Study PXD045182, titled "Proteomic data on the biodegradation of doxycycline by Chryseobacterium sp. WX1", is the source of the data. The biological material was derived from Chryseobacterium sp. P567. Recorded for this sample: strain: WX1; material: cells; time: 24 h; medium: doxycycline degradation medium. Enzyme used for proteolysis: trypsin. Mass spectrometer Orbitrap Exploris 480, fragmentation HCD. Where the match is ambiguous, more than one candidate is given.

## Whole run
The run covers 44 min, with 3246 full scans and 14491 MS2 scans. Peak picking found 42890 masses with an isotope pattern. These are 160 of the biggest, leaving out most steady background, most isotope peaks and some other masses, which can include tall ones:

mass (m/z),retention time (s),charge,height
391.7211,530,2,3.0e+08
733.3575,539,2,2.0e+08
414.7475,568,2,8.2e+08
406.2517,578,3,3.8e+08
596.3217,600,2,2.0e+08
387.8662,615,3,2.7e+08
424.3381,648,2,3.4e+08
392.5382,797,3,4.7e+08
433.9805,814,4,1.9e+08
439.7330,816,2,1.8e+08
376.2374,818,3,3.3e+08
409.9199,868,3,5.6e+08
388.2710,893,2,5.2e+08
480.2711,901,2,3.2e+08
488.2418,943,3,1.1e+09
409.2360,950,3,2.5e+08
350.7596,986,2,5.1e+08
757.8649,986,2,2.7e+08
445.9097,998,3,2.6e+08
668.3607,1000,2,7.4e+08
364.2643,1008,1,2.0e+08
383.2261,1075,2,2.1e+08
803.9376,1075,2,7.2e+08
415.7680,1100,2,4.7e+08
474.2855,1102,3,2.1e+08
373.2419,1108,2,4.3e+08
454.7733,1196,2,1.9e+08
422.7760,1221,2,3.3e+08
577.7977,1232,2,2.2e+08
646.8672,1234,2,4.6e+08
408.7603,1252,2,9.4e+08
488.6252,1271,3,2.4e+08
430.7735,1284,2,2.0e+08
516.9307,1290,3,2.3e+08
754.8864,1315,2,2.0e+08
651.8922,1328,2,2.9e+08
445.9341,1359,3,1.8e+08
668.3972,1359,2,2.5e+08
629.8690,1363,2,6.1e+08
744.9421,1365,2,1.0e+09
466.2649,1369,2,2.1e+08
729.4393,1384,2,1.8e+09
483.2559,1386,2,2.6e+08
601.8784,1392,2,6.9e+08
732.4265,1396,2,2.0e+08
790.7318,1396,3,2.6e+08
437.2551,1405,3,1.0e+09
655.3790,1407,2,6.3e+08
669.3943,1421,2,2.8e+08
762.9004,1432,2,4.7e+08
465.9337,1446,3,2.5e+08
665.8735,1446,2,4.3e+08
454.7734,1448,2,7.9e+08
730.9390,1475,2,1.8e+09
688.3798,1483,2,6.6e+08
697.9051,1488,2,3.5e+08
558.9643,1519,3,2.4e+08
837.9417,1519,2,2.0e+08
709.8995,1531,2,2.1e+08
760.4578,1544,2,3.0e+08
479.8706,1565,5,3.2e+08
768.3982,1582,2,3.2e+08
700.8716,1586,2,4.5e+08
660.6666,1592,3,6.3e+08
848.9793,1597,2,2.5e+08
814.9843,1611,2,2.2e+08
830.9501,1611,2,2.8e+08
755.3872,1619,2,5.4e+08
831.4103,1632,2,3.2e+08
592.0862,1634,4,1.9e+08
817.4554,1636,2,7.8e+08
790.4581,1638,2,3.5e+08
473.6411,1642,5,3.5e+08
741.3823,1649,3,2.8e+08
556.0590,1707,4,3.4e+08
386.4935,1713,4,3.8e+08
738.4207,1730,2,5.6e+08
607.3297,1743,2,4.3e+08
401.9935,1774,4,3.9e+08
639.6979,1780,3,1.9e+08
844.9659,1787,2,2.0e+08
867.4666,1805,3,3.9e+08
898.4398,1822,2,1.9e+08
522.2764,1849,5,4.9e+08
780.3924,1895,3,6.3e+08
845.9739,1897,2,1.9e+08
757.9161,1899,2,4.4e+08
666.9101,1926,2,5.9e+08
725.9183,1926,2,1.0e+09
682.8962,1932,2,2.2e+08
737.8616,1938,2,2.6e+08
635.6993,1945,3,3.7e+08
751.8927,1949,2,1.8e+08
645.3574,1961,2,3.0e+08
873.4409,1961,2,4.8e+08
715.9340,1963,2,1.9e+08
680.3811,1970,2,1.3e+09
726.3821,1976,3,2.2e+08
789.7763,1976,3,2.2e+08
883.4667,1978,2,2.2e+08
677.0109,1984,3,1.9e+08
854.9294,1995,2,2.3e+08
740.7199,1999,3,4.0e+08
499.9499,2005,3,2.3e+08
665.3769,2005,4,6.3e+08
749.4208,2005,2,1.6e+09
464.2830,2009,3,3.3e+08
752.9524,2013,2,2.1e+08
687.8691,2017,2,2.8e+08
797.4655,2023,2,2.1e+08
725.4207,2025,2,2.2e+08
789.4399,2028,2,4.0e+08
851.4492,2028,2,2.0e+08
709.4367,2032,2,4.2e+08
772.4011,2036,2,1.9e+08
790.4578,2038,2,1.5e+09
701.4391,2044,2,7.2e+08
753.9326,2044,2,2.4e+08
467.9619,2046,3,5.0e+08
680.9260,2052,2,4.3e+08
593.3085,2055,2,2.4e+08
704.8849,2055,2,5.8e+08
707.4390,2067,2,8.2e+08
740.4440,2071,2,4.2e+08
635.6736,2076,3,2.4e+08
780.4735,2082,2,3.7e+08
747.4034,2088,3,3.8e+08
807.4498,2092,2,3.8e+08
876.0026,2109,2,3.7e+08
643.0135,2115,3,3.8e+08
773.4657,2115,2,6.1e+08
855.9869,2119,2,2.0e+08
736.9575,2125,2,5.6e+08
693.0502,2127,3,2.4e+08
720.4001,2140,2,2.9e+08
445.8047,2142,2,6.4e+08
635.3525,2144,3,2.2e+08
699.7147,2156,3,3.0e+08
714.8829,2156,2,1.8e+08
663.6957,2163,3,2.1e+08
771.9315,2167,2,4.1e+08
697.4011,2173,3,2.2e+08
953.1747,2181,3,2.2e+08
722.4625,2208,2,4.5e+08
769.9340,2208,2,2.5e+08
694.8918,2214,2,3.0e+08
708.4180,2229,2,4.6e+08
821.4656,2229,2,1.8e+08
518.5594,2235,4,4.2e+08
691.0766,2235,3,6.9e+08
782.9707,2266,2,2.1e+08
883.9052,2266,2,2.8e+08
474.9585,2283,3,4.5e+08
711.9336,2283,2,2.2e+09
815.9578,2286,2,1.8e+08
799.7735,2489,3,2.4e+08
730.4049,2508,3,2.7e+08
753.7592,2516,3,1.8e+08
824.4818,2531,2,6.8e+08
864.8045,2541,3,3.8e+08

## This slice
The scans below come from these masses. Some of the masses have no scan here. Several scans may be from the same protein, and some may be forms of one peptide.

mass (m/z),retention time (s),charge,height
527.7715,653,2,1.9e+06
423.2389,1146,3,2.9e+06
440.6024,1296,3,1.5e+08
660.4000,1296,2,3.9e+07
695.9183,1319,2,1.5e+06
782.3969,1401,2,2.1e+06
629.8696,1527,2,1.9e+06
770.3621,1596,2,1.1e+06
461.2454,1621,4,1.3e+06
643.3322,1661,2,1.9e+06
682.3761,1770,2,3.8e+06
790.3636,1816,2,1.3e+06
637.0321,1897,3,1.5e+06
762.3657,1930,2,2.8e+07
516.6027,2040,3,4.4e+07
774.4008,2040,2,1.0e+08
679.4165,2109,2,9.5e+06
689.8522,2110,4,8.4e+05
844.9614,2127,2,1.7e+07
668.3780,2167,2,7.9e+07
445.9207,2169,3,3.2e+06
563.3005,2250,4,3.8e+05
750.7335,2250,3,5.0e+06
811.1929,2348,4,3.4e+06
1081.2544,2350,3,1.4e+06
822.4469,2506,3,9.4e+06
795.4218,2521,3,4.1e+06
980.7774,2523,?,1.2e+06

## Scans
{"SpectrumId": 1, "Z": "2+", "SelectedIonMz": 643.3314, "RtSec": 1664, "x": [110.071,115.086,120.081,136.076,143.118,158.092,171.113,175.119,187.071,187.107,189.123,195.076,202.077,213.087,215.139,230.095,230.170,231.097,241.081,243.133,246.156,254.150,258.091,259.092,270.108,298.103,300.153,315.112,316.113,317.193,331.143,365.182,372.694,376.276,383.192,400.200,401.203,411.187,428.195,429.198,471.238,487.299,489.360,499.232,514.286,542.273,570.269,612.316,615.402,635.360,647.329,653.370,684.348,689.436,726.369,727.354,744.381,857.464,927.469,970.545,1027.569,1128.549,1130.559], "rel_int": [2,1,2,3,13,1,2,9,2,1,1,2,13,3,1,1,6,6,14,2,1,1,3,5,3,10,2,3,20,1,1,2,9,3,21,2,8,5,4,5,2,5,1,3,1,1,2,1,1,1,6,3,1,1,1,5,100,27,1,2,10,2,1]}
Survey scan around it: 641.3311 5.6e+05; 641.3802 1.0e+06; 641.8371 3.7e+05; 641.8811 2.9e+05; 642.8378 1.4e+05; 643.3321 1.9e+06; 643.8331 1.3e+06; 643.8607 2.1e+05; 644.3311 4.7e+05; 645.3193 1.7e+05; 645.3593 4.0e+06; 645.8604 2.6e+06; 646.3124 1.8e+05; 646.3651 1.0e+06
Candidate peptides:
  EEGIIPC(+57.02)GLAAR - 0.99
Interpreted peaks: 143.118 [int GI-CO]; 158.092 [y1-NH3]; 171.113 [int GI]; 175.119 [y1]; 187.071 [int EG]; 230.095 [int PC(+57.02)-CO]; 231.097 [a2]; 241.081 [b2-H2O]; 246.156 [y2]; 258.091 [int PC(+57.02)]; 259.092 [b2]; 298.103 [b3-H2O]; 300.153 [int EGI]; 315.112 [int PC(+57.02)G]; 316.113 [b3]; 317.193 [y3]; 331.143 [int C(+57.02)GL]; 372.694 [y7++]; 401.203 [a4]; 411.187 [b4-H2O]; 428.195 [int IPC(+57.02)G]; 429.198 [b4]; 487.299 [y5]; 499.232 [int PC(+57.02)GLA]; 514.286 [y10++]; 570.269 [int PC(+57.02)GLAA]; 647.329 [y6]; 727.354 [y7-NH3]; 744.381 [y7]; 857.464 [y8]; 970.545 [y9]; 1027.569 [y10]

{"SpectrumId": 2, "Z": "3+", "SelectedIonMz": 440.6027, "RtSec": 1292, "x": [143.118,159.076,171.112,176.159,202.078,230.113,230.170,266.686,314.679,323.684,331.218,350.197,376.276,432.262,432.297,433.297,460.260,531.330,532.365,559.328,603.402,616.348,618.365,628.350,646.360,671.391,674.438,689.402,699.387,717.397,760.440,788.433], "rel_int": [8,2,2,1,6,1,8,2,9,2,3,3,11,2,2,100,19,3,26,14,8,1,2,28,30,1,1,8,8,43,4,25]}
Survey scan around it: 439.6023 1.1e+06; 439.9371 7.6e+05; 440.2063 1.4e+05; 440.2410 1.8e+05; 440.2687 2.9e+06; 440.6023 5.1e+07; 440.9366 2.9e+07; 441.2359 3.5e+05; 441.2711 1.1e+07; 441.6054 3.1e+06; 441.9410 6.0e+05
Candidate peptides:
  (+229.16)-TEVSAAVGK(+229.16) - 0.99
Interpreted peaks: 143.118 [int AV-CO]; 159.076 [int SA]; 171.112 [int AV]; 230.113 [int SAA]; 230.170 [cleaved tag]; 266.686 [y3++]; 331.218 [b1]; 376.276 [y1]; 432.262 [a2]; 433.297 [y2]; 460.260 [b2]; 531.330 [a3]; 532.365 [y3]; 559.328 [b3]; 603.402 [y4]; 618.365 [a4]; 628.350 [b4-H2O]; 646.360 [b4]; 674.438 [y5]; 689.402 [a5]; 699.387 [b5-H2O]; 717.397 [b5]; 760.440 [a6]; 788.433 [b6]

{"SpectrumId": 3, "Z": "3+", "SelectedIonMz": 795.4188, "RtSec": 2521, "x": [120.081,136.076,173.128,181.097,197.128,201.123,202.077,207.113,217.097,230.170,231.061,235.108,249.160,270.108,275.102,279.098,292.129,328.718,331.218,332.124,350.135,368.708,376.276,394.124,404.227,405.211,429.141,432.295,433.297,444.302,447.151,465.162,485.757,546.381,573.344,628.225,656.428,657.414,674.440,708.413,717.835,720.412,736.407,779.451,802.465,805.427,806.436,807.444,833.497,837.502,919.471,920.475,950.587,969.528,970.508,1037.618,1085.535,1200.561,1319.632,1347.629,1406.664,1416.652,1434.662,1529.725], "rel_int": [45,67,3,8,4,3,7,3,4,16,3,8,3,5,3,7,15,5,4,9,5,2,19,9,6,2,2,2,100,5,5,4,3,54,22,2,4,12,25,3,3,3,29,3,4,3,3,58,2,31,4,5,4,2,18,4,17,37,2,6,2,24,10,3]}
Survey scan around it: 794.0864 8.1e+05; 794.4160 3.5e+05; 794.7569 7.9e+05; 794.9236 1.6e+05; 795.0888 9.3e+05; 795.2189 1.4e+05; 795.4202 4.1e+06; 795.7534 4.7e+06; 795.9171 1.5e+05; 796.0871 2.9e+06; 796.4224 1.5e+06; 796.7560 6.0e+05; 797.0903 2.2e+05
Candidate peptides:
  (+229.16)-TLEYAYDDFSIYQLGK(+229.16) - 0.99
Interpreted peaks: 120.081 [immonium F]; 136.076 [immonium Y]; 173.128 [int SI-CO]; 201.123 [int SI]; 207.113 [int YA-CO]; 230.170 [cleaved tag]; 231.061 [int DD]; 235.108 [int YA]; 279.098 [int YD]; 292.129 [int YQ]; 331.218 [b1]; 350.135 [int AYD]; 376.276 [y1]; 394.124 [int YDD]; 405.211 [int IYQ]; 433.297 [y2]; 444.302 [b2]; 465.162 [int AYDD]; 546.381 [y3]; 573.344 [b3]; 656.428 [y4-H2O]; 657.414 [y4-NH3]; 674.440 [y4]; 708.413 [a4]; 736.407 [b4]; 779.451 [a5]; 807.444 [b5]; 837.502 [y5]; 950.587 [y6]; 970.508 [b6]; 1037.618 [y7]; 1085.535 [b7]; 1200.561 [b8]; 1319.632 [a9]; 1347.629 [b9]; 1406.664 [a10]; 1416.652 [b10-H2O]; 1434.662 [b10]; 1529.725 [b11-H2O]

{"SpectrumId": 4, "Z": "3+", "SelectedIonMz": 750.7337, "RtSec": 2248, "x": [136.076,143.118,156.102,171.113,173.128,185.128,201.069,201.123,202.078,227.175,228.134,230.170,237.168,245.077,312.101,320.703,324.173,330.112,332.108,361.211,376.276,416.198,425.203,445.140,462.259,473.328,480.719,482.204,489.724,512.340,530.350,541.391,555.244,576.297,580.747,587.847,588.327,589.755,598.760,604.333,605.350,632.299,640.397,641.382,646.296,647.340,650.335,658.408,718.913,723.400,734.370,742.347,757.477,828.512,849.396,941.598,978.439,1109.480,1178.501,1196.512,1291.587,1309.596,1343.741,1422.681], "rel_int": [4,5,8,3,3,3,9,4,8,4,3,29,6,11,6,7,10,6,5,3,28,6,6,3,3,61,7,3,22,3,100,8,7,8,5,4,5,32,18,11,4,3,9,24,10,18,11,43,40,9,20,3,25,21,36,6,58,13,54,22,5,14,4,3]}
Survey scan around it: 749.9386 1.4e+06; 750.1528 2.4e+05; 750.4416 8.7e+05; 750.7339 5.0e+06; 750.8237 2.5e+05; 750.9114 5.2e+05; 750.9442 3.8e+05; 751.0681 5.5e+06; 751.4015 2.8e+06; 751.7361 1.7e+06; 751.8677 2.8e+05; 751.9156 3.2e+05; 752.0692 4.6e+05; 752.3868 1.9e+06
Candidate peptides:
  (+229.16)-MTNASDEMSLLAVQGPK(+229.16) - 0.99
Interpreted peaks: 143.118 [int AV-CO]; 171.113 [int AV]; 173.128 [int SL-CO]; 185.128 [int LA]; 201.123 [int SL]; 227.175 [int LL]; 228.134 [int VQ]; 230.170 [cleaved tag]; 237.168 [y2++]; 245.077 [int DE]; 332.108 [int SDE]; 361.211 [b1]; 376.276 [y1]; 462.259 [b2]; 473.328 [y2]; 512.340 [y3-H2O]; 530.350 [y3]; 576.297 [b3]; 640.397 [y4-H2O]; 641.382 [y4-NH3]; 647.340 [b4]; 658.408 [y4]; 734.370 [b5]; 757.477 [y5]; 828.512 [y6]; 849.396 [b6]; 941.598 [y7]; 978.439 [b7]; 1109.480 [b8]; 1178.501 [b9-H2O]; 1196.512 [b9]; 1291.587 [b10-H2O]; 1309.596 [b10]; 1422.681 [b11]

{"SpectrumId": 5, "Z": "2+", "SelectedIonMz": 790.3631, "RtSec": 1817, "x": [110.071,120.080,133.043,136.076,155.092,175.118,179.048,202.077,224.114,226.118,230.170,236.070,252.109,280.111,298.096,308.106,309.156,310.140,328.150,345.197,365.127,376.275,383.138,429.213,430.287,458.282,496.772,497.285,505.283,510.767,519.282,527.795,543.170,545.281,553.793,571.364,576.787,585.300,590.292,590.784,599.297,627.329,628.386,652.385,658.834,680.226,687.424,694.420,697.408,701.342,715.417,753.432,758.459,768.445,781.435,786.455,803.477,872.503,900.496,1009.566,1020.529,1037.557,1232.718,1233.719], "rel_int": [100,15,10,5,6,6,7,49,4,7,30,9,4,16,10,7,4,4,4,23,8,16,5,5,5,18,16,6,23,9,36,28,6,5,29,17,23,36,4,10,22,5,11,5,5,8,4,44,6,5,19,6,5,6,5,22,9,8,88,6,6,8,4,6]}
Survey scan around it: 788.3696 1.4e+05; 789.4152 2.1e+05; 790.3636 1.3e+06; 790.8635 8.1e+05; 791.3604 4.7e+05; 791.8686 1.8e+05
Candidate peptides:
  (+229.16)-DILGSANHC(+57.02)FGC(+57.02) - 0.99
Interpreted peaks: 110.071 [immonium H]; 120.080 [immonium F]; 133.043 [immonium C(cam)]; 179.048 [y1]; 224.114 [int NH-CO]; 230.170 [cleaved tag]; 236.070 [y2]; 252.109 [int NH]; 280.111 [int C(+57.02)F-CO]; 298.096 [int HC(+57.02)]; 308.106 [int C(+57.02)F]; 345.197 [b1]; 365.127 [y3-H2O]; 383.138 [y3]; 430.287 [a2]; 458.282 [b2]; 510.767 [b8-NH3++]; 519.282 [b8++]; 543.170 [y4]; 571.364 [b3]; 590.292 [b9-H2O++]; 590.784 [b9-NH3++]; 599.297 [b9++]; 628.386 [b4]; 680.226 [y5]; 687.424 [a5]; 697.408 [b5-H2O]; 701.342 [b11++]; 715.417 [b5]; 758.459 [a6]; 768.445 [b6-H2O]; 786.455 [b6]; 872.503 [a7]; 900.496 [b7]; 1009.566 [a8]; 1020.529 [b8-NH3]; 1037.557 [b8]

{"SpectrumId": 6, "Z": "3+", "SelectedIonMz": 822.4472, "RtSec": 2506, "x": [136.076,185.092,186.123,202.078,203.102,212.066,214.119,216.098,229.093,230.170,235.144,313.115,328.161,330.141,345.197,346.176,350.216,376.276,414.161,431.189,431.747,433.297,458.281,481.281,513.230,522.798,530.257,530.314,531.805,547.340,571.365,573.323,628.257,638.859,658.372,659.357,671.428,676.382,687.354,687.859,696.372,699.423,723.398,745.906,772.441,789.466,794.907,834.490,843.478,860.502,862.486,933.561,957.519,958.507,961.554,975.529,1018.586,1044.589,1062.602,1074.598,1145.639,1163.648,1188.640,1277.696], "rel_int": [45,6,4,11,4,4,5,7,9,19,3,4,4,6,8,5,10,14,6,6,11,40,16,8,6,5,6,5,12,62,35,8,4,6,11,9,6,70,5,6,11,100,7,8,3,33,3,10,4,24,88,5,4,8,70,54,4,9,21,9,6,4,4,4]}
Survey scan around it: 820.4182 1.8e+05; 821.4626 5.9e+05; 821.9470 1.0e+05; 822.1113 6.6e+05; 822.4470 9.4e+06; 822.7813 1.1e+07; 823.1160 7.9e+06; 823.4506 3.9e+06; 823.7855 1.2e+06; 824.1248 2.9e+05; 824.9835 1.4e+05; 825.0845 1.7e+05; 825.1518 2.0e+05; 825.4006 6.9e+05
Candidate peptides:
  (+229.16)-DLLQYVTTNNVDALENGK(+229.16) - 0.99
Interpreted peaks: 136.076 [immonium Y]; 185.092 [int TT-H2O]; 186.123 [int NV-CO]; 203.102 [int TT]; 214.119 [int NV]; 216.098 [int TN]; 229.093 [int NN]; 230.170 [cleaved tag]; 328.161 [int NNV]; 330.141 [int TNN]; 345.197 [b1]; 376.276 [y1]; 431.189 [int TTNN]; 433.297 [y2]; 458.281 [b2]; 530.314 [y3-NH3]; 547.340 [y3]; 571.365 [b3]; 658.372 [y4-H2O]; 659.357 [y4-NH3]; 671.428 [a4]; 676.382 [y4]; 699.423 [b4]; 772.441 [y5-NH3]; 789.466 [y5]; 834.490 [a5]; 843.478 [y6-NH3]; 860.502 [y6]; 862.486 [b5]; 933.561 [a6]; 957.519 [y7-H2O]; 958.507 [y7-NH3]; 961.554 [b6]; 975.529 [y7]; 1044.589 [b7-H2O]; 1062.602 [b7]; 1074.598 [y8]; 1145.639 [b8-H2O]; 1163.648 [b8]; 1188.640 [y9]; 1277.696 [b9]

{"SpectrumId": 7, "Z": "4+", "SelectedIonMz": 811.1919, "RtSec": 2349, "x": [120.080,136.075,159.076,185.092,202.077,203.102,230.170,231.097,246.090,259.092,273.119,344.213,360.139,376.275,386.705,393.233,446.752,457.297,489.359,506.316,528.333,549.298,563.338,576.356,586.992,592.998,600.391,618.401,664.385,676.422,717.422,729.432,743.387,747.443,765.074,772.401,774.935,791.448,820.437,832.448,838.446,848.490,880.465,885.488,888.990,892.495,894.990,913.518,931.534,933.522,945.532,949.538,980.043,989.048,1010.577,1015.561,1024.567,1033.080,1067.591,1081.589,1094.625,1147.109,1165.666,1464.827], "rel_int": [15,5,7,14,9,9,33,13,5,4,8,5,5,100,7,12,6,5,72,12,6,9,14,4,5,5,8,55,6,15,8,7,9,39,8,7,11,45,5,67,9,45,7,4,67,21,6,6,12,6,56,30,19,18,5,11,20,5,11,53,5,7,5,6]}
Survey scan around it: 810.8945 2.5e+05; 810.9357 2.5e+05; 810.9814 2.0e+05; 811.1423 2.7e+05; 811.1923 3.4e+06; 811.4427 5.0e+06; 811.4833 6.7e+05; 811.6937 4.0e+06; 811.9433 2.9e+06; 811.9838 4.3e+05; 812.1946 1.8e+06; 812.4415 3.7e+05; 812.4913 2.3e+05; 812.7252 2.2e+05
Candidate peptides:
  (+229.16)-YLGIDTPSK(+229.16)DDLISANMTTEELK(+229.16) - 0.99
Interpreted peaks: 136.075 [immonium Y]; 159.076 [int SA]; 185.092 [int PS]; 203.102 [int TT]; 230.170 [cleaved tag]; 231.097 [int TE]; 246.090 [int NM]; 259.092 [int EE]; 273.119 [int SAN]; 360.139 [int TEE]; 376.275 [y1]; 393.233 [b1]; 489.359 [y2]; 506.316 [b2]; 563.338 [b3]; 600.391 [y3-H2O]; 618.401 [y3]; 676.422 [b4]; 717.422 [b9++]; 729.432 [y4-H2O]; 747.443 [y4]; 772.401 [int PSK(+229.16)DD]; 774.935 [b10++]; 791.448 [b5]; 832.448 [b11++]; 838.446 [y13-H2O++]; 848.490 [y5]; 885.488 [int PSK(+229.16)DDL]; 888.990 [b12++]; 892.495 [b6]; 931.534 [y6-H2O]; 945.532 [b13++]; 949.538 [y6]; 980.043 [b14-H2O++]; 989.048 [b14++]; 1015.561 [b15-H2O++]; 1024.567 [b15++]; 1081.589 [b16++]; 1147.109 [b17++]

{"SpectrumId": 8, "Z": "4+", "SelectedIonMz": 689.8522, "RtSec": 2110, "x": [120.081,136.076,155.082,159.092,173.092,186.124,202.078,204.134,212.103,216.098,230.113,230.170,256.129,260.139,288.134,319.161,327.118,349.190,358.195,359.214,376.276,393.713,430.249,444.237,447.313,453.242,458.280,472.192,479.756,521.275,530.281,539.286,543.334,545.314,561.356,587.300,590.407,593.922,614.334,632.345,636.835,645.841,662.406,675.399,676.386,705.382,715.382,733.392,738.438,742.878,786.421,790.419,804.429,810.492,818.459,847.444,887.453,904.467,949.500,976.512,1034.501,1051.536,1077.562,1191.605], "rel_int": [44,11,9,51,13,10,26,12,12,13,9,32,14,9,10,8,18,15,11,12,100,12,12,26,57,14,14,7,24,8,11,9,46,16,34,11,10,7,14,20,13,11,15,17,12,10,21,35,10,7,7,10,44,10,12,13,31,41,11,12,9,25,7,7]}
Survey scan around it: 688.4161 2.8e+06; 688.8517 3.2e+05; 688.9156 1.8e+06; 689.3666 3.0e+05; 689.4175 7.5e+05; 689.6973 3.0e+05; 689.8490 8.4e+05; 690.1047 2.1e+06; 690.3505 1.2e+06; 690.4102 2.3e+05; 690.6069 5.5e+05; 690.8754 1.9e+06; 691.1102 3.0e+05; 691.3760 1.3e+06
Candidate peptides:
  (+229.16)-EVSSTATATNVQTWFGGN(+0.98)NNAK(+229.16) - 0.75
  (+229.16)-EVSSTATATNVQTWFGGNN(+0.98)NAK(+229.16) - 0.20
Positional isomers that this scan does not fully resolve.
Interpreted peaks for the leading candidate: 120.081 [immonium F]; 155.082 [int TA-H2O]; 159.092 [immonium W]; 173.092 [int TA]; 212.103 [int QT-H2O]; 216.098 [int TN]; 230.113 [int QT]; 230.170 [cleaved tag]; 260.139 [int TW-CO]; 288.134 [int TW]; 359.214 [b1]; 376.276 [y1]; 447.313 [y2]; 458.280 [b2]; 545.314 [b3]; 561.356 [y3]; 614.334 [b4-H2O]; 632.345 [b4]; 675.399 [y4]; 715.382 [b5-H2O]; 733.392 [b5]; 786.421 [b6-H2O]; 790.419 [y5]; 804.429 [b6]; 847.444 [y6]; 904.467 [y7]; 976.512 [b8]; 1034.501 [y8-NH3]; 1051.536 [y8]; 1077.562 [b9]; 1191.605 [b10]

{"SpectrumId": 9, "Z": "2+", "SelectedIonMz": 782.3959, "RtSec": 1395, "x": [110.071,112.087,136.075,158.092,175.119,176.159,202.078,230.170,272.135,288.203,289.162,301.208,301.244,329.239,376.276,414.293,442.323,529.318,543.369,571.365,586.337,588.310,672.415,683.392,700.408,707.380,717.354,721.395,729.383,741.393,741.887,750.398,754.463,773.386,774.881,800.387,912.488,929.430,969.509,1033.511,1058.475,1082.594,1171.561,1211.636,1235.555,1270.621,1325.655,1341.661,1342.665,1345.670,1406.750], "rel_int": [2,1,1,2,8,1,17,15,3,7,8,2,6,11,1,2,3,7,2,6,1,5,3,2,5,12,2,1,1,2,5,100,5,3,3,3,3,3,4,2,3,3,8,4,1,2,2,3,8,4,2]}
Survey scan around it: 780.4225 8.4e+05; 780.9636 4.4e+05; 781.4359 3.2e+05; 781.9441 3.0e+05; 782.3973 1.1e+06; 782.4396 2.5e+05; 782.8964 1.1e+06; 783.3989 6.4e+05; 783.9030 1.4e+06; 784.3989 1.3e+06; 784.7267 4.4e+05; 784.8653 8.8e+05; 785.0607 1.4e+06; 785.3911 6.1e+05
Candidate peptides:
  (+229.16)-VLEEM(+15.99)Q(+0.98)GIENR - 0.99
Interpreted peaks: 112.087 [immonium R-NH3]; 158.092 [y1-NH3]; 175.119 [y1]; 230.170 [cleaved tag]; 272.135 [y2-NH3]; 289.162 [y2]; 301.244 [a1]; 329.239 [b1]; 442.323 [b2]; 543.369 [a3]; 571.365 [b3]; 588.310 [y5]; 672.415 [a4]; 700.408 [b4]; 717.354 [y6]; 750.398 [parent-CH4SO++]; 773.386 [parent-H2O++]; 800.387 [y7-CH4SO]; 912.488 [b6-CH4SO]; 929.430 [y8-CH4SO]; 969.509 [b7-CH4SO]; 1033.511 [b7]; 1058.475 [y9-CH4SO]; 1082.594 [b8-CH4SO]; 1171.561 [y10-CH4SO]; 1211.636 [b9-CH4SO]; 1235.555 [y10]

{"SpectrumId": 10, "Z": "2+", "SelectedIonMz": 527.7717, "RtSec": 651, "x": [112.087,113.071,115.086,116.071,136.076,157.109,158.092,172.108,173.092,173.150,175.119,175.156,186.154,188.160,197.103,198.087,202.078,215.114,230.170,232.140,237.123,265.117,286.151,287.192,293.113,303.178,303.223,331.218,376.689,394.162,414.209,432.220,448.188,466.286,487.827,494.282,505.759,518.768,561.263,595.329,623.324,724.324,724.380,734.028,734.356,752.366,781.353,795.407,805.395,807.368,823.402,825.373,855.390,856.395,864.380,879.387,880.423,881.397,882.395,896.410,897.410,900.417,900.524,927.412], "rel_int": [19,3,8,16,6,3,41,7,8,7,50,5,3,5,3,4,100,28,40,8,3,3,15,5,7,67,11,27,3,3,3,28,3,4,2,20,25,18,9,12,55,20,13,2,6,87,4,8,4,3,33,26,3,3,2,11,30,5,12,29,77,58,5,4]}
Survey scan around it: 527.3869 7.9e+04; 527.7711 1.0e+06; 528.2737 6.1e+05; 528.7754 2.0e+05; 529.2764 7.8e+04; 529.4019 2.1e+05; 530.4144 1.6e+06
Candidate peptides:
  (+229.16)-TYQ(+0.98)EAGR - 0.99
Interpreted peaks: 112.087 [immonium R-NH3]; 136.076 [immonium Y]; 157.109 [y1-H2O]; 158.092 [y1-NH3]; 175.119 [y1]; 215.114 [y2-NH3]; 230.170 [cleaved tag]; 232.140 [y2]; 265.117 [int YQ(+0.98)-CO]; 286.151 [y3-NH3]; 293.113 [int YQ(+0.98)]; 303.178 [y3]; 303.223 [a1]; 331.218 [b1]; 414.209 [y4-H2O]; 432.220 [y4]; 466.286 [a2]; 494.282 [b2]; 518.768 [parent-H2O++]; 561.263 [y5]; 595.329 [a3]; 623.324 [b3]; 724.324 [y6]; 734.356 [b4-H2O]; 752.366 [b4]; 795.407 [a5]; 805.395 [b5-H2O]; 823.402 [b5]; 880.423 [b6]

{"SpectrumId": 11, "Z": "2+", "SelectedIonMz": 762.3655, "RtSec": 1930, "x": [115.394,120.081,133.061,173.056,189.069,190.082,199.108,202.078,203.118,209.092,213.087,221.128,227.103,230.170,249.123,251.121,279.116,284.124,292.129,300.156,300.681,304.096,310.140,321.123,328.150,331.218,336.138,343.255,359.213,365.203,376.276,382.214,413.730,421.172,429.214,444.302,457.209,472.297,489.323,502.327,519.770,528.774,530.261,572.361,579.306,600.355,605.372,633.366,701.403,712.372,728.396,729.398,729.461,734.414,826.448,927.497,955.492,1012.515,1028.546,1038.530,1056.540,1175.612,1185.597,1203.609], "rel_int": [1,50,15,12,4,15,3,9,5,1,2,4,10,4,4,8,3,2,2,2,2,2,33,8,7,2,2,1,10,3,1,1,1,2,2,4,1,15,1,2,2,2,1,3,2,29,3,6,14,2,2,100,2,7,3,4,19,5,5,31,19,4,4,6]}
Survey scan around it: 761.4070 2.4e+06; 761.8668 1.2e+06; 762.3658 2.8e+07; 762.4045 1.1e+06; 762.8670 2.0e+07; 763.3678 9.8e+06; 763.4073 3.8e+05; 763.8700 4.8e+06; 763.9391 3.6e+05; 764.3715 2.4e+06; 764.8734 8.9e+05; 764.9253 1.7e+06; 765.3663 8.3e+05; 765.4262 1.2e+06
Candidate peptides:
  (+229.16)-EIQEPETFMGN - 0.99
Interpreted peaks: 120.081 [immonium F]; 133.061 [y1]; 173.056 [y2-NH3]; 189.069 [int MG]; 190.082 [y2]; 199.108 [int EP-CO]; 209.092 [int EP-H2O]; 221.128 [int TF-CO]; 227.103 [int EP]; 230.170 [cleaved tag]; 249.123 [int TF]; 251.121 [int FM-CO]; 279.116 [int FM]; 304.096 [y3-NH3]; 310.140 [int PET-H2O]; 321.123 [y3]; 328.150 [int PET]; 331.218 [a1]; 336.138 [int FMG]; 359.213 [b1]; 444.302 [a2]; 472.297 [b2]; 572.361 [a3]; 600.355 [b3]; 701.403 [a4]; 712.372 [b4-NH3]; 729.398 [b4]; 826.448 [b5]; 927.497 [a6]; 955.492 [b6]; 1028.546 [a7]; 1038.530 [b7-H2O]; 1056.540 [b7]; 1175.612 [a8]; 1185.597 [b8-H2O]; 1203.609 [b8]

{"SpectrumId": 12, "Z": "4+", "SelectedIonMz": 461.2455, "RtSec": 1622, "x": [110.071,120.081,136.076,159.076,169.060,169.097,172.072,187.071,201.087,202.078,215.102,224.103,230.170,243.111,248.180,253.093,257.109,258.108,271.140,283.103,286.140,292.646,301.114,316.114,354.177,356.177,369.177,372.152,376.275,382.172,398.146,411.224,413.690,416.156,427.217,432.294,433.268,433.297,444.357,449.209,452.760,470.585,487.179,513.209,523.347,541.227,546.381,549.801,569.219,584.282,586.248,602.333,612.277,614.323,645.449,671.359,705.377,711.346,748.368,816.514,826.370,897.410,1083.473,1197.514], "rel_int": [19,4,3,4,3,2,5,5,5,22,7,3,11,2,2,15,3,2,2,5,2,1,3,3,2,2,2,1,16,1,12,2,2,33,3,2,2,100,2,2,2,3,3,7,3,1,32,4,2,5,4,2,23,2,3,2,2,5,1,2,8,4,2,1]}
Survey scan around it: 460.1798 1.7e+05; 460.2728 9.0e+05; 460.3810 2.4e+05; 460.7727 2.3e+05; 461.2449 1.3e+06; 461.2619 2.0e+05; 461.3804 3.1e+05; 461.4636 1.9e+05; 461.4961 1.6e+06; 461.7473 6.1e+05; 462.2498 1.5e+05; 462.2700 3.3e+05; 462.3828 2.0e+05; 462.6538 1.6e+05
Candidate peptides:
  HDYPVVDAEGNVIGK(+229.16) - 0.99
Interpreted peaks: 110.071 [immonium H]; 136.076 [immonium Y]; 159.076 [int DA-CO]; 172.072 [int GN]; 187.071 [int DA]; 201.087 [int AE]; 215.102 [int VD]; 230.170 [cleaved tag]; 253.093 [b2]; 257.109 [b4++]; 258.108 [int AEG]; 271.140 [int GNV]; 283.103 [int EGN-H2O]; 286.140 [int VDA]; 301.114 [int EGN]; 316.114 [int DAE]; 356.177 [b6++]; 372.152 [int AEGN]; 376.275 [y1]; 398.146 [b3-H2O]; 411.224 [int PVVD]; 413.690 [b7++]; 416.156 [b3]; 433.297 [y2]; 449.209 [b8++]; 513.209 [b4]; 546.381 [y3]; 584.282 [a5]; 612.277 [b5]; 645.449 [y4]; 711.346 [b6]; 816.514 [y6]; 826.370 [b7]; 897.410 [b8]; 1083.473 [b10]; 1197.514 [b11]

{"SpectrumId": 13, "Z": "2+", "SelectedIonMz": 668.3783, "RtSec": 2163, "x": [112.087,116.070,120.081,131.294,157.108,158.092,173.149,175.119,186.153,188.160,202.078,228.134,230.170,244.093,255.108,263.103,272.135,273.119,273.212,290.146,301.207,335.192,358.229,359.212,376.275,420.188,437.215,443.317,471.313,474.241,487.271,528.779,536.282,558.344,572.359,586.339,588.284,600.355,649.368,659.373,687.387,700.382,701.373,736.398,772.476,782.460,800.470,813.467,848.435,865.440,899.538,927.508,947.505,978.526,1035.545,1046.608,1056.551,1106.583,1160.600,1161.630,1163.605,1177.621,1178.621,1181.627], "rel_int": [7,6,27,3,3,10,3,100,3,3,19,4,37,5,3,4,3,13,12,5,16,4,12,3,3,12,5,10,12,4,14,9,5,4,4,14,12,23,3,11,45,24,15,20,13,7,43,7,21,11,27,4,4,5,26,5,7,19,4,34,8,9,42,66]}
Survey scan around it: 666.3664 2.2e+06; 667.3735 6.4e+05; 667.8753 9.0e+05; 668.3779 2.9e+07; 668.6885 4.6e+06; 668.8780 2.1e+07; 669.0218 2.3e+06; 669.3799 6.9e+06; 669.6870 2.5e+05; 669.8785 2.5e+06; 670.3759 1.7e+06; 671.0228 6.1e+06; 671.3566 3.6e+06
Candidate peptides:
  (+229.16)-AGIESIVFDR - 0.99
Interpreted peaks: 112.087 [immonium R-NH3]; 120.081 [immonium F]; 157.108 [y1-H2O]; 158.092 [y1-NH3]; 175.119 [y1]; 230.170 [cleaved tag]; 263.103 [int FD]; 272.135 [y2-H2O]; 273.119 [y2-NH3]; 273.212 [a1]; 290.146 [y2]; 301.207 [b1]; 358.229 [b2]; 420.188 [y3-NH3]; 437.215 [y3]; 443.317 [a3]; 471.313 [b3]; 536.282 [y4]; 572.359 [a4]; 600.355 [b4]; 649.368 [y5]; 659.373 [parent-H2O++]; 687.387 [b5]; 736.398 [y6]; 772.476 [a6]; 782.460 [b6-H2O]; 800.470 [b6]; 865.440 [y7]; 899.538 [b7]; 978.526 [y8]; 1035.545 [y9]; 1046.608 [b8]; 1161.630 [b9]

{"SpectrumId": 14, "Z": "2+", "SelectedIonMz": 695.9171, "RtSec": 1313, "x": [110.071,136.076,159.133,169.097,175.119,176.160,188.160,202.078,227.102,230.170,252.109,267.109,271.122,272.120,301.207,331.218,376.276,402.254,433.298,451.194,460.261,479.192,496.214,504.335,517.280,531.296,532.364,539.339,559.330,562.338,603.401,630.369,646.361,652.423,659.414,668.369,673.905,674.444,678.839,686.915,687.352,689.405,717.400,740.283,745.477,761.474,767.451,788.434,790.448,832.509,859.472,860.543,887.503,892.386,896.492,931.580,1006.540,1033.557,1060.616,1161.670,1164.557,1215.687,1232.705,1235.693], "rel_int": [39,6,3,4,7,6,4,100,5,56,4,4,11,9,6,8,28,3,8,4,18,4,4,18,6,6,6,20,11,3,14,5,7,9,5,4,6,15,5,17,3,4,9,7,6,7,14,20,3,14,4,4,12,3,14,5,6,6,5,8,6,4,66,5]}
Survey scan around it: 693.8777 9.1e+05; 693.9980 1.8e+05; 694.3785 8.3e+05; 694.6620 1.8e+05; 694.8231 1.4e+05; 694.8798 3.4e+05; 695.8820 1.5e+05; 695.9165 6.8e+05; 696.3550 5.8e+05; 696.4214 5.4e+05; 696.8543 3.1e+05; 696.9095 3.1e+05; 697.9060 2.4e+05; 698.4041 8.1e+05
Relative to scan 2, this peptide measures about 71.03 Da heavier. Shared peaks include scan 2's b1, b2, b3, b4, b5 and b6. Moved by the same mass: scan 2's y2 to 504.335 (y3 here), y3 to 603.401 (y4 here), y4 to 674.444 (y5 here), y5 to 745.477 (y6 here).
Candidate peptides:
  (+229.16)-TEVSAAVGK(+229.16)A - 0.99
Interpreted peaks: 230.170 [cleaved tag]; 331.218 [b1]; 460.261 [b2]; 504.335 [y3]; 559.330 [b3]; 603.401 [y4]; 646.361 [b4]; 674.444 [y5]; 686.915 [parent-H2O++]; 689.405 [a5]; 717.400 [b5]; 745.477 [y6]; 788.434 [b6]; 832.509 [y7]; 887.503 [b7]; 931.580 [y8]; 1060.616 [y9]

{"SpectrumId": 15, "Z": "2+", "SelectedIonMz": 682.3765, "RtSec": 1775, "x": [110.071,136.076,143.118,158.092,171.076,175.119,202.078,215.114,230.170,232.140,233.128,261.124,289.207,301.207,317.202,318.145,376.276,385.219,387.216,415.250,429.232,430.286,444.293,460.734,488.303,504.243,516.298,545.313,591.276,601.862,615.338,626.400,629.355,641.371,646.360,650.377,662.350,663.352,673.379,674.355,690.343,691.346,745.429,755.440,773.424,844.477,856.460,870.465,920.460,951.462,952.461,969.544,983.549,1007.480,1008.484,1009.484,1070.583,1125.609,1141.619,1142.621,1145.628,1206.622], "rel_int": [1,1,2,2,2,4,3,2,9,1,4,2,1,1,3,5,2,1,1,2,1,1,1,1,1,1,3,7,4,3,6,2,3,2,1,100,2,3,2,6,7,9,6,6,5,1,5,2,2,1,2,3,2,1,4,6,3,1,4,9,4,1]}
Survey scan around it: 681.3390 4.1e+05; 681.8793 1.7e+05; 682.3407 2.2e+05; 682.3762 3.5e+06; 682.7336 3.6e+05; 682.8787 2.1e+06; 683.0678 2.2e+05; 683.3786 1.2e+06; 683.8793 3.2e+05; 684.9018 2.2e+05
Candidate peptides:
  (+229.16)-SIDEVM(+15.99)LVGR - 0.90
Interpreted peaks: 158.092 [y1-NH3]; 175.119 [y1]; 215.114 [y2-NH3]; 230.170 [cleaved tag]; 232.140 [y2]; 289.207 [a1]; 317.202 [b1]; 430.286 [b2]; 444.293 [y4]; 545.313 [b3]; 626.400 [y6-CH4SO]; 646.360 [a4]; 650.377 [parent-CH4SO++]; 674.355 [b4]; 745.429 [a5]; 755.440 [y7-CH4SO]; 773.424 [b5]; 856.460 [b6-CH4SO]; 870.465 [y8-CH4SO]; 920.460 [b6]; 969.544 [b7-CH4SO]; 983.549 [y9-CH4SO]

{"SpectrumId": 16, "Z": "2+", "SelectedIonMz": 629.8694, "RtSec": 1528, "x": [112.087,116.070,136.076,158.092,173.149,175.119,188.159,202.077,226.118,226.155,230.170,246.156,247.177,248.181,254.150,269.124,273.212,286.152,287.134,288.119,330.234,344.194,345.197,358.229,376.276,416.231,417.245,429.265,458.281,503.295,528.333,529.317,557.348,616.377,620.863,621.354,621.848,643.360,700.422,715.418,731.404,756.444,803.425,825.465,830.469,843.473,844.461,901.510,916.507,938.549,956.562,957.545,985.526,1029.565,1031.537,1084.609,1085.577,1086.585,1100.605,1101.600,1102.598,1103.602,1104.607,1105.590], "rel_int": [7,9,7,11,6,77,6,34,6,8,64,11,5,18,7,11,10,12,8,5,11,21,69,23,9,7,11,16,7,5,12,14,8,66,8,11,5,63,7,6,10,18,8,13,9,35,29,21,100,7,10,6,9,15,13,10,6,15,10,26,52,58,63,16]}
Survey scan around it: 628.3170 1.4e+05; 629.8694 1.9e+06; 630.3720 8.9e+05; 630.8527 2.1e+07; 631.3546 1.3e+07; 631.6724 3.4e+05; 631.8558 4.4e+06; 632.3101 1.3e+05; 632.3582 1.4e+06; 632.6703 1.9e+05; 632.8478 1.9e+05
Candidate peptides:
  (+229.16)-QAVDLSLQR - 0.99
Interpreted peaks: 112.087 [immonium R-NH3]; 158.092 [y1-NH3]; 175.119 [y1]; 230.170 [cleaved tag]; 286.152 [y2-NH3]; 330.234 [a1]; 358.229 [b1]; 429.265 [b2]; 503.295 [y4]; 528.333 [b3]; 616.377 [y5]; 620.863 [parent-H2O++]; 621.354 [parent-NH3++]; 643.360 [b4]; 731.404 [y6]; 756.444 [b5]; 825.465 [b6-H2O]; 830.469 [y7]; 843.473 [b6]; 901.510 [y8]; 938.549 [b7-H2O]; 956.562 [b7]; 1084.609 [b8]

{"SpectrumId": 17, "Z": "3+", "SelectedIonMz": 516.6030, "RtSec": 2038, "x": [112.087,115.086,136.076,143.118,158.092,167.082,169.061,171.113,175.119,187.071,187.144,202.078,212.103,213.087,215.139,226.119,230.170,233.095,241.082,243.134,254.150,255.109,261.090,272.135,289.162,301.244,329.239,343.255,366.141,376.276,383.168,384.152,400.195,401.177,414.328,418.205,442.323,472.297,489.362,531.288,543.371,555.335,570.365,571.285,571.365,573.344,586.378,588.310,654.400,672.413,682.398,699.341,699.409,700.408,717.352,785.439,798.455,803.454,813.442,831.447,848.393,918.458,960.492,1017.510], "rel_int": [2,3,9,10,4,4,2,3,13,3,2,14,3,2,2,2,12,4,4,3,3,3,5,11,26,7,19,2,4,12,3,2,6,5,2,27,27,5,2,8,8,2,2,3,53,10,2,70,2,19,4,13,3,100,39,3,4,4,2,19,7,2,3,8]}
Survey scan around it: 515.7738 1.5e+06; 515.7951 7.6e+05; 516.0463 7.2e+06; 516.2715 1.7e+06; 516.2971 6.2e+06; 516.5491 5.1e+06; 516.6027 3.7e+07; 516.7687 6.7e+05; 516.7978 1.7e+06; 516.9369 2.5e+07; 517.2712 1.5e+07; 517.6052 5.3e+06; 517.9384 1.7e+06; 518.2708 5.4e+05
Relative to scan 9, this peptide measures about 15.99 Da lighter. Shared peaks include that scan's b1, b2, b3, b4, y1, y2, y5 and y6. Moved by the same mass: that scan's b7 to 1017.510.
Candidate peptides:
  (+229.16)-VLEEMQ(+0.98)GIENR - 0.99
Interpreted peaks: 112.087 [immonium R-NH3]; 143.118 [int GI-CO]; 158.092 [y1-NH3]; 171.113 [int GI]; 175.119 [y1]; 187.071 [int Q(+0.98)G]; 215.139 [int LE-CO]; 230.170 [cleaved tag]; 233.095 [int EM-CO]; 243.134 [int LE]; 261.090 [int EM]; 272.135 [y2-NH3]; 289.162 [y2]; 301.244 [a1]; 329.239 [b1]; 400.195 [y3-H2O]; 401.177 [y3-NH3]; 414.328 [a2]; 418.205 [y3]; 442.323 [b2]; 531.288 [y4]; 543.371 [a3]; 571.285 [y5-NH3]; 571.365 [b3]; 588.310 [y5]; 672.413 [a4]; 682.398 [b4-H2O]; 699.341 [y6-H2O]; 700.408 [b4]; 717.352 [y6]; 803.454 [a5]; 813.442 [b5-H2O]; 831.447 [b5]; 848.393 [y7]; 960.492 [b6]; 1017.510 [b7]

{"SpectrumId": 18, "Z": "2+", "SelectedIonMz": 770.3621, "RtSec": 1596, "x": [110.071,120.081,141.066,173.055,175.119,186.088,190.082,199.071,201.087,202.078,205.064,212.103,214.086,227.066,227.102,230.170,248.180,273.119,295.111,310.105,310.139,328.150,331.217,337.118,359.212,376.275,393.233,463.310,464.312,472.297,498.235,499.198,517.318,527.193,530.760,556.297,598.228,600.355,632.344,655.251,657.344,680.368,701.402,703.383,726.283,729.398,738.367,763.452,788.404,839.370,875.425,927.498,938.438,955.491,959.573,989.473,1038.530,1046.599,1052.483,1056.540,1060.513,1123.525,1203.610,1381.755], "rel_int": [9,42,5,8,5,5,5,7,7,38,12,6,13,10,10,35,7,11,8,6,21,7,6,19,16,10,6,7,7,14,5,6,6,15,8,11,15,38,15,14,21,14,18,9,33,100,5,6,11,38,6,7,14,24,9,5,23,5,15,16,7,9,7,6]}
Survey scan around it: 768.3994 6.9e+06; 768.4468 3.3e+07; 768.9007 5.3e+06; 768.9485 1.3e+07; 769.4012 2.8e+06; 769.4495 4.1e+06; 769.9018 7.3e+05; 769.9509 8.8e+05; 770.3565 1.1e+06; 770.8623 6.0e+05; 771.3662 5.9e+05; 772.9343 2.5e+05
Against scan 11, this peptide measures about 15.99 Da heavier. Shared peaks include that scan's b1, b2, b3, b4, b6, b7, b8 and y2. Moved by the same mass: that scan's y3 to 337.118.
Candidate peptides:
  (+229.16)-EIQEPETFM(+15.99)GN - 0.99
Interpreted peaks: 120.081 [immonium F]; 173.055 [y2-NH3]; 190.082 [y2]; 230.170 [cleaved tag]; 273.119 [y3-CH4SO]; 310.139 [int PET-H2O]; 328.150 [int PET]; 331.217 [a1]; 337.118 [y3]; 359.212 [b1]; 472.297 [b2]; 600.355 [b3]; 701.402 [a4]; 729.398 [b4]; 738.367 [parent-CH4SO++]; 927.498 [a6]; 955.491 [b6]; 1038.530 [b7-H2O]; 1056.540 [b7]; 1203.610 [b8]

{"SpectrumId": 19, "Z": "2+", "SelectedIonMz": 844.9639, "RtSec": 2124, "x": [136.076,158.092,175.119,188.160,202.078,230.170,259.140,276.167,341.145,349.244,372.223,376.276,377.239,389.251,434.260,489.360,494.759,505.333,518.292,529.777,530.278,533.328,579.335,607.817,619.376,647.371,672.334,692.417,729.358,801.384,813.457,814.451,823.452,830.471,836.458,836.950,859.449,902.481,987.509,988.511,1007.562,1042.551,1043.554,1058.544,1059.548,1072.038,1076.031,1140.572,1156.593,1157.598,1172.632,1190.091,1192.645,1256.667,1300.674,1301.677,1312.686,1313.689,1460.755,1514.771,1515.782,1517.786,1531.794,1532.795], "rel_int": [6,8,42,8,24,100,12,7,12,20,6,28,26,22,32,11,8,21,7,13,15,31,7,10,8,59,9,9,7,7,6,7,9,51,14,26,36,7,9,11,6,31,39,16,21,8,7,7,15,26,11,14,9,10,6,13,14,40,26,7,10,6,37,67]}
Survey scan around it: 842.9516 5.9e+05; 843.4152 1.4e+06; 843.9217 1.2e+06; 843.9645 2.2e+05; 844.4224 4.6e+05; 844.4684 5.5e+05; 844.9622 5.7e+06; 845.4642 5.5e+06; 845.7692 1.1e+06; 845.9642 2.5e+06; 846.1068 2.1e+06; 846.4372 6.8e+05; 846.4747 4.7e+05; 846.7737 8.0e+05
Candidate peptides:
  (+229.16)-FGVNPDQAIELTR - 0.99
Interpreted peaks: 158.092 [y1-NH3]; 175.119 [y1]; 230.170 [cleaved tag]; 259.140 [y2-NH3]; 276.167 [y2]; 341.145 [int PDQ]; 349.244 [a1]; 372.223 [y3-NH3]; 377.239 [b1]; 389.251 [y3]; 434.260 [b2]; 505.333 [a3]; 518.292 [y4]; 533.328 [b3]; 619.376 [a4]; 647.371 [b4]; 830.471 [y7]; 859.449 [b6]; 987.509 [b7]; 988.511 [b7 isotope]; 1042.551 [y9]; 1043.554 [y9 isotope]; 1058.544 [b8]; 1059.548 [b8 isotope]; 1156.593 [y10]; 1300.674 [b10]; 1312.686 [y12]

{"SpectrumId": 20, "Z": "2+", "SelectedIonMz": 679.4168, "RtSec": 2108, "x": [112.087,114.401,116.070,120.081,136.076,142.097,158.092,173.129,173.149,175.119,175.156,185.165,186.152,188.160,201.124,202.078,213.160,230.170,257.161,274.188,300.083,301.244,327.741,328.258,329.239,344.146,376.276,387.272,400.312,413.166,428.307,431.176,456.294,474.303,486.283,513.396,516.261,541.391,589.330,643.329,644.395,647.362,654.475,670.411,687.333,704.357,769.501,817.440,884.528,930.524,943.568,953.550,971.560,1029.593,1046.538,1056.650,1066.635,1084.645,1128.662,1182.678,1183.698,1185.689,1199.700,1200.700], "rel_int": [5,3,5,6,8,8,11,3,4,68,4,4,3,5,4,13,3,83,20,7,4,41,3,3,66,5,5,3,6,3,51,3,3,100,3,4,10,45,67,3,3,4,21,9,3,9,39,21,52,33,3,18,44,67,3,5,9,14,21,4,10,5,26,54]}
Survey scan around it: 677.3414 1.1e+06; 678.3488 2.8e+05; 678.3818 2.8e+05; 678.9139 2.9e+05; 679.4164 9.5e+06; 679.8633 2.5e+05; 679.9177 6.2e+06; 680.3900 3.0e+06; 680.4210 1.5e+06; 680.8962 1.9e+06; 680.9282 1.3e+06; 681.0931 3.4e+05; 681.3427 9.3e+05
Candidate peptides:
  (+229.16)-VVIIDDSIVR - 0.99
Interpreted peaks: 112.087 [immonium R-NH3]; 158.092 [y1-NH3]; 173.129 [int SI-CO]; 175.119 [y1]; 185.165 [int VI-CO]; 201.124 [int SI]; 213.160 [int VI]; 230.170 [cleaved tag]; 257.161 [y2-NH3]; 274.188 [y2]; 301.244 [a1]; 329.239 [b1]; 344.146 [int IDD]; 387.272 [y3]; 400.312 [a2]; 428.307 [b2]; 431.176 [int IDDS]; 456.294 [y4-H2O]; 474.303 [y4]; 513.396 [a3]; 541.391 [b3]; 589.330 [y5]; 654.475 [b4]; 670.411 [parent-H2O++]; 687.333 [y6-NH3]; 704.357 [y6]; 769.501 [b5]; 817.440 [y7]; 884.528 [b6]; 930.524 [y8]; 943.568 [a7]; 953.550 [b7-H2O]; 971.560 [b7]; 1029.593 [y9]; 1056.650 [a8]; 1066.635 [b8-H2O]; 1084.645 [b8]

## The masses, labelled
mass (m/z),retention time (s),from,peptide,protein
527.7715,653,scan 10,(+229.16)-TYQ(+0.98)EAGR,TonB-dependent receptor (A0A411DTJ3)
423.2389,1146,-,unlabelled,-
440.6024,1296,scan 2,(+229.16)-TEVSAAVGK(+229.16),rplR
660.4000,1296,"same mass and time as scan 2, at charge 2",(+229.16)-TEVSAAVGK(+229.16),rplR
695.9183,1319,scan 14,(+229.16)-TEVSAAVGK(+229.16)A,rplR
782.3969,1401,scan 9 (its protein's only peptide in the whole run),(+229.16)-VLEEM(+15.99)Q(+0.98)GIENR,rdgB (rests on one peptide)
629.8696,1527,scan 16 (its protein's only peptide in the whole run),(+229.16)-QAVDLSLQR,Aldo/keto reductase (A0A5R9PSG5) (rests on one peptide)
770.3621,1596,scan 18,(+229.16)-EIQEPETFM(+15.99)GN,a variant or close relative of purF
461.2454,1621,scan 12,HDYPVVDAEGNVIGK(+229.16),a variant or close relative of gcvT
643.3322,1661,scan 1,EEGIIPC(+57.02)GLAAR,gcvT
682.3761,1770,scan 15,(+229.16)-SIDEVM(+15.99)LVGR,TonB-dependent receptor (A0A411DTJ3)
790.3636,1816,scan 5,(+229.16)-DILGSANHC(+57.02)FGC(+57.02),purF
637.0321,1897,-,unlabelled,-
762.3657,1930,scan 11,(+229.16)-EIQEPETFMGN,a variant or close relative of purF
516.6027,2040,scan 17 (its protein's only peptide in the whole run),(+229.16)-VLEEMQ(+0.98)GIENR,rdgB (rests on one peptide)
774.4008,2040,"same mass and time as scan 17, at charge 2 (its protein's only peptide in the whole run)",(+229.16)-VLEEMQ(+0.98)GIENR,rdgB (rests on one peptide)
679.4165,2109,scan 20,(+229.16)-VVIIDDSIVR,purF
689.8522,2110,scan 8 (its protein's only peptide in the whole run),(+229.16)-EVSSTATATNVQTWFGGN(+0.98)NNAK(+229.16) (site uncertain),Uncharacterized protein (A0A411DSN5) (rests on one peptide)
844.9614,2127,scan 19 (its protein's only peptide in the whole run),(+229.16)-FGVNPDQAIELTR,Pyridoxal phosphate homeostasis protein (A0A411DLC6) (rests on one peptide)
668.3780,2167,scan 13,(+229.16)-AGIESIVFDR,rplR
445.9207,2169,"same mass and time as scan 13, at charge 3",(+229.16)-AGIESIVFDR,rplR
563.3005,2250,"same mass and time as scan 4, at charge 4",(+229.16)-MTNASDEMSLLAVQGPK(+229.16),gcvT
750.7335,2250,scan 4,(+229.16)-MTNASDEMSLLAVQGPK(+229.16),gcvT
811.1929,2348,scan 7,(+229.16)-YLGIDTPSK(+229.16)DDLISANMTTEELK(+229.16),purF
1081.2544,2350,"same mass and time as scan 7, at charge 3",(+229.16)-YLGIDTPSK(+229.16)DDLISANMTTEELK(+229.16),purF
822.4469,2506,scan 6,(+229.16)-DLLQYVTTNNVDALENGK(+229.16),gcvT
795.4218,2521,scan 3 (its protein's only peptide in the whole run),(+229.16)-TLEYAYDDFSIYQLGK(+229.16),Glycoside hydrolase family 92 protein (A0A411DRB9) (rests on one peptide)
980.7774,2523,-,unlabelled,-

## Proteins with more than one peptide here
- Scans 1, 4, 6 and 12: 4 peptides of Aminomethyltransferase (gcvT, A0A411DM20, Chryseobacterium indologenes) or of its close relatives.
- Scans 2, 13 and 14: 3 peptides of Large ribosomal subunit protein uL18 (rplR, A0AAD1DW15, Chryseobacterium indologenes). These scans cover residues 68-77 and 85-94 of its 117 residues.
- Scans 5, 7, 11, 18 and 20: 4 peptides of Amidophosphoribosyltransferase (purF, A0A411DMR0, Chryseobacterium indologenes) or of its close relatives.
- Scans 10 and 15: 2 peptides of TonB-dependent receptor (EU348_22185, A0A411DTJ3, Chryseobacterium indologenes). These scans cover residues 35-44 and 836-842 of its 869 residues.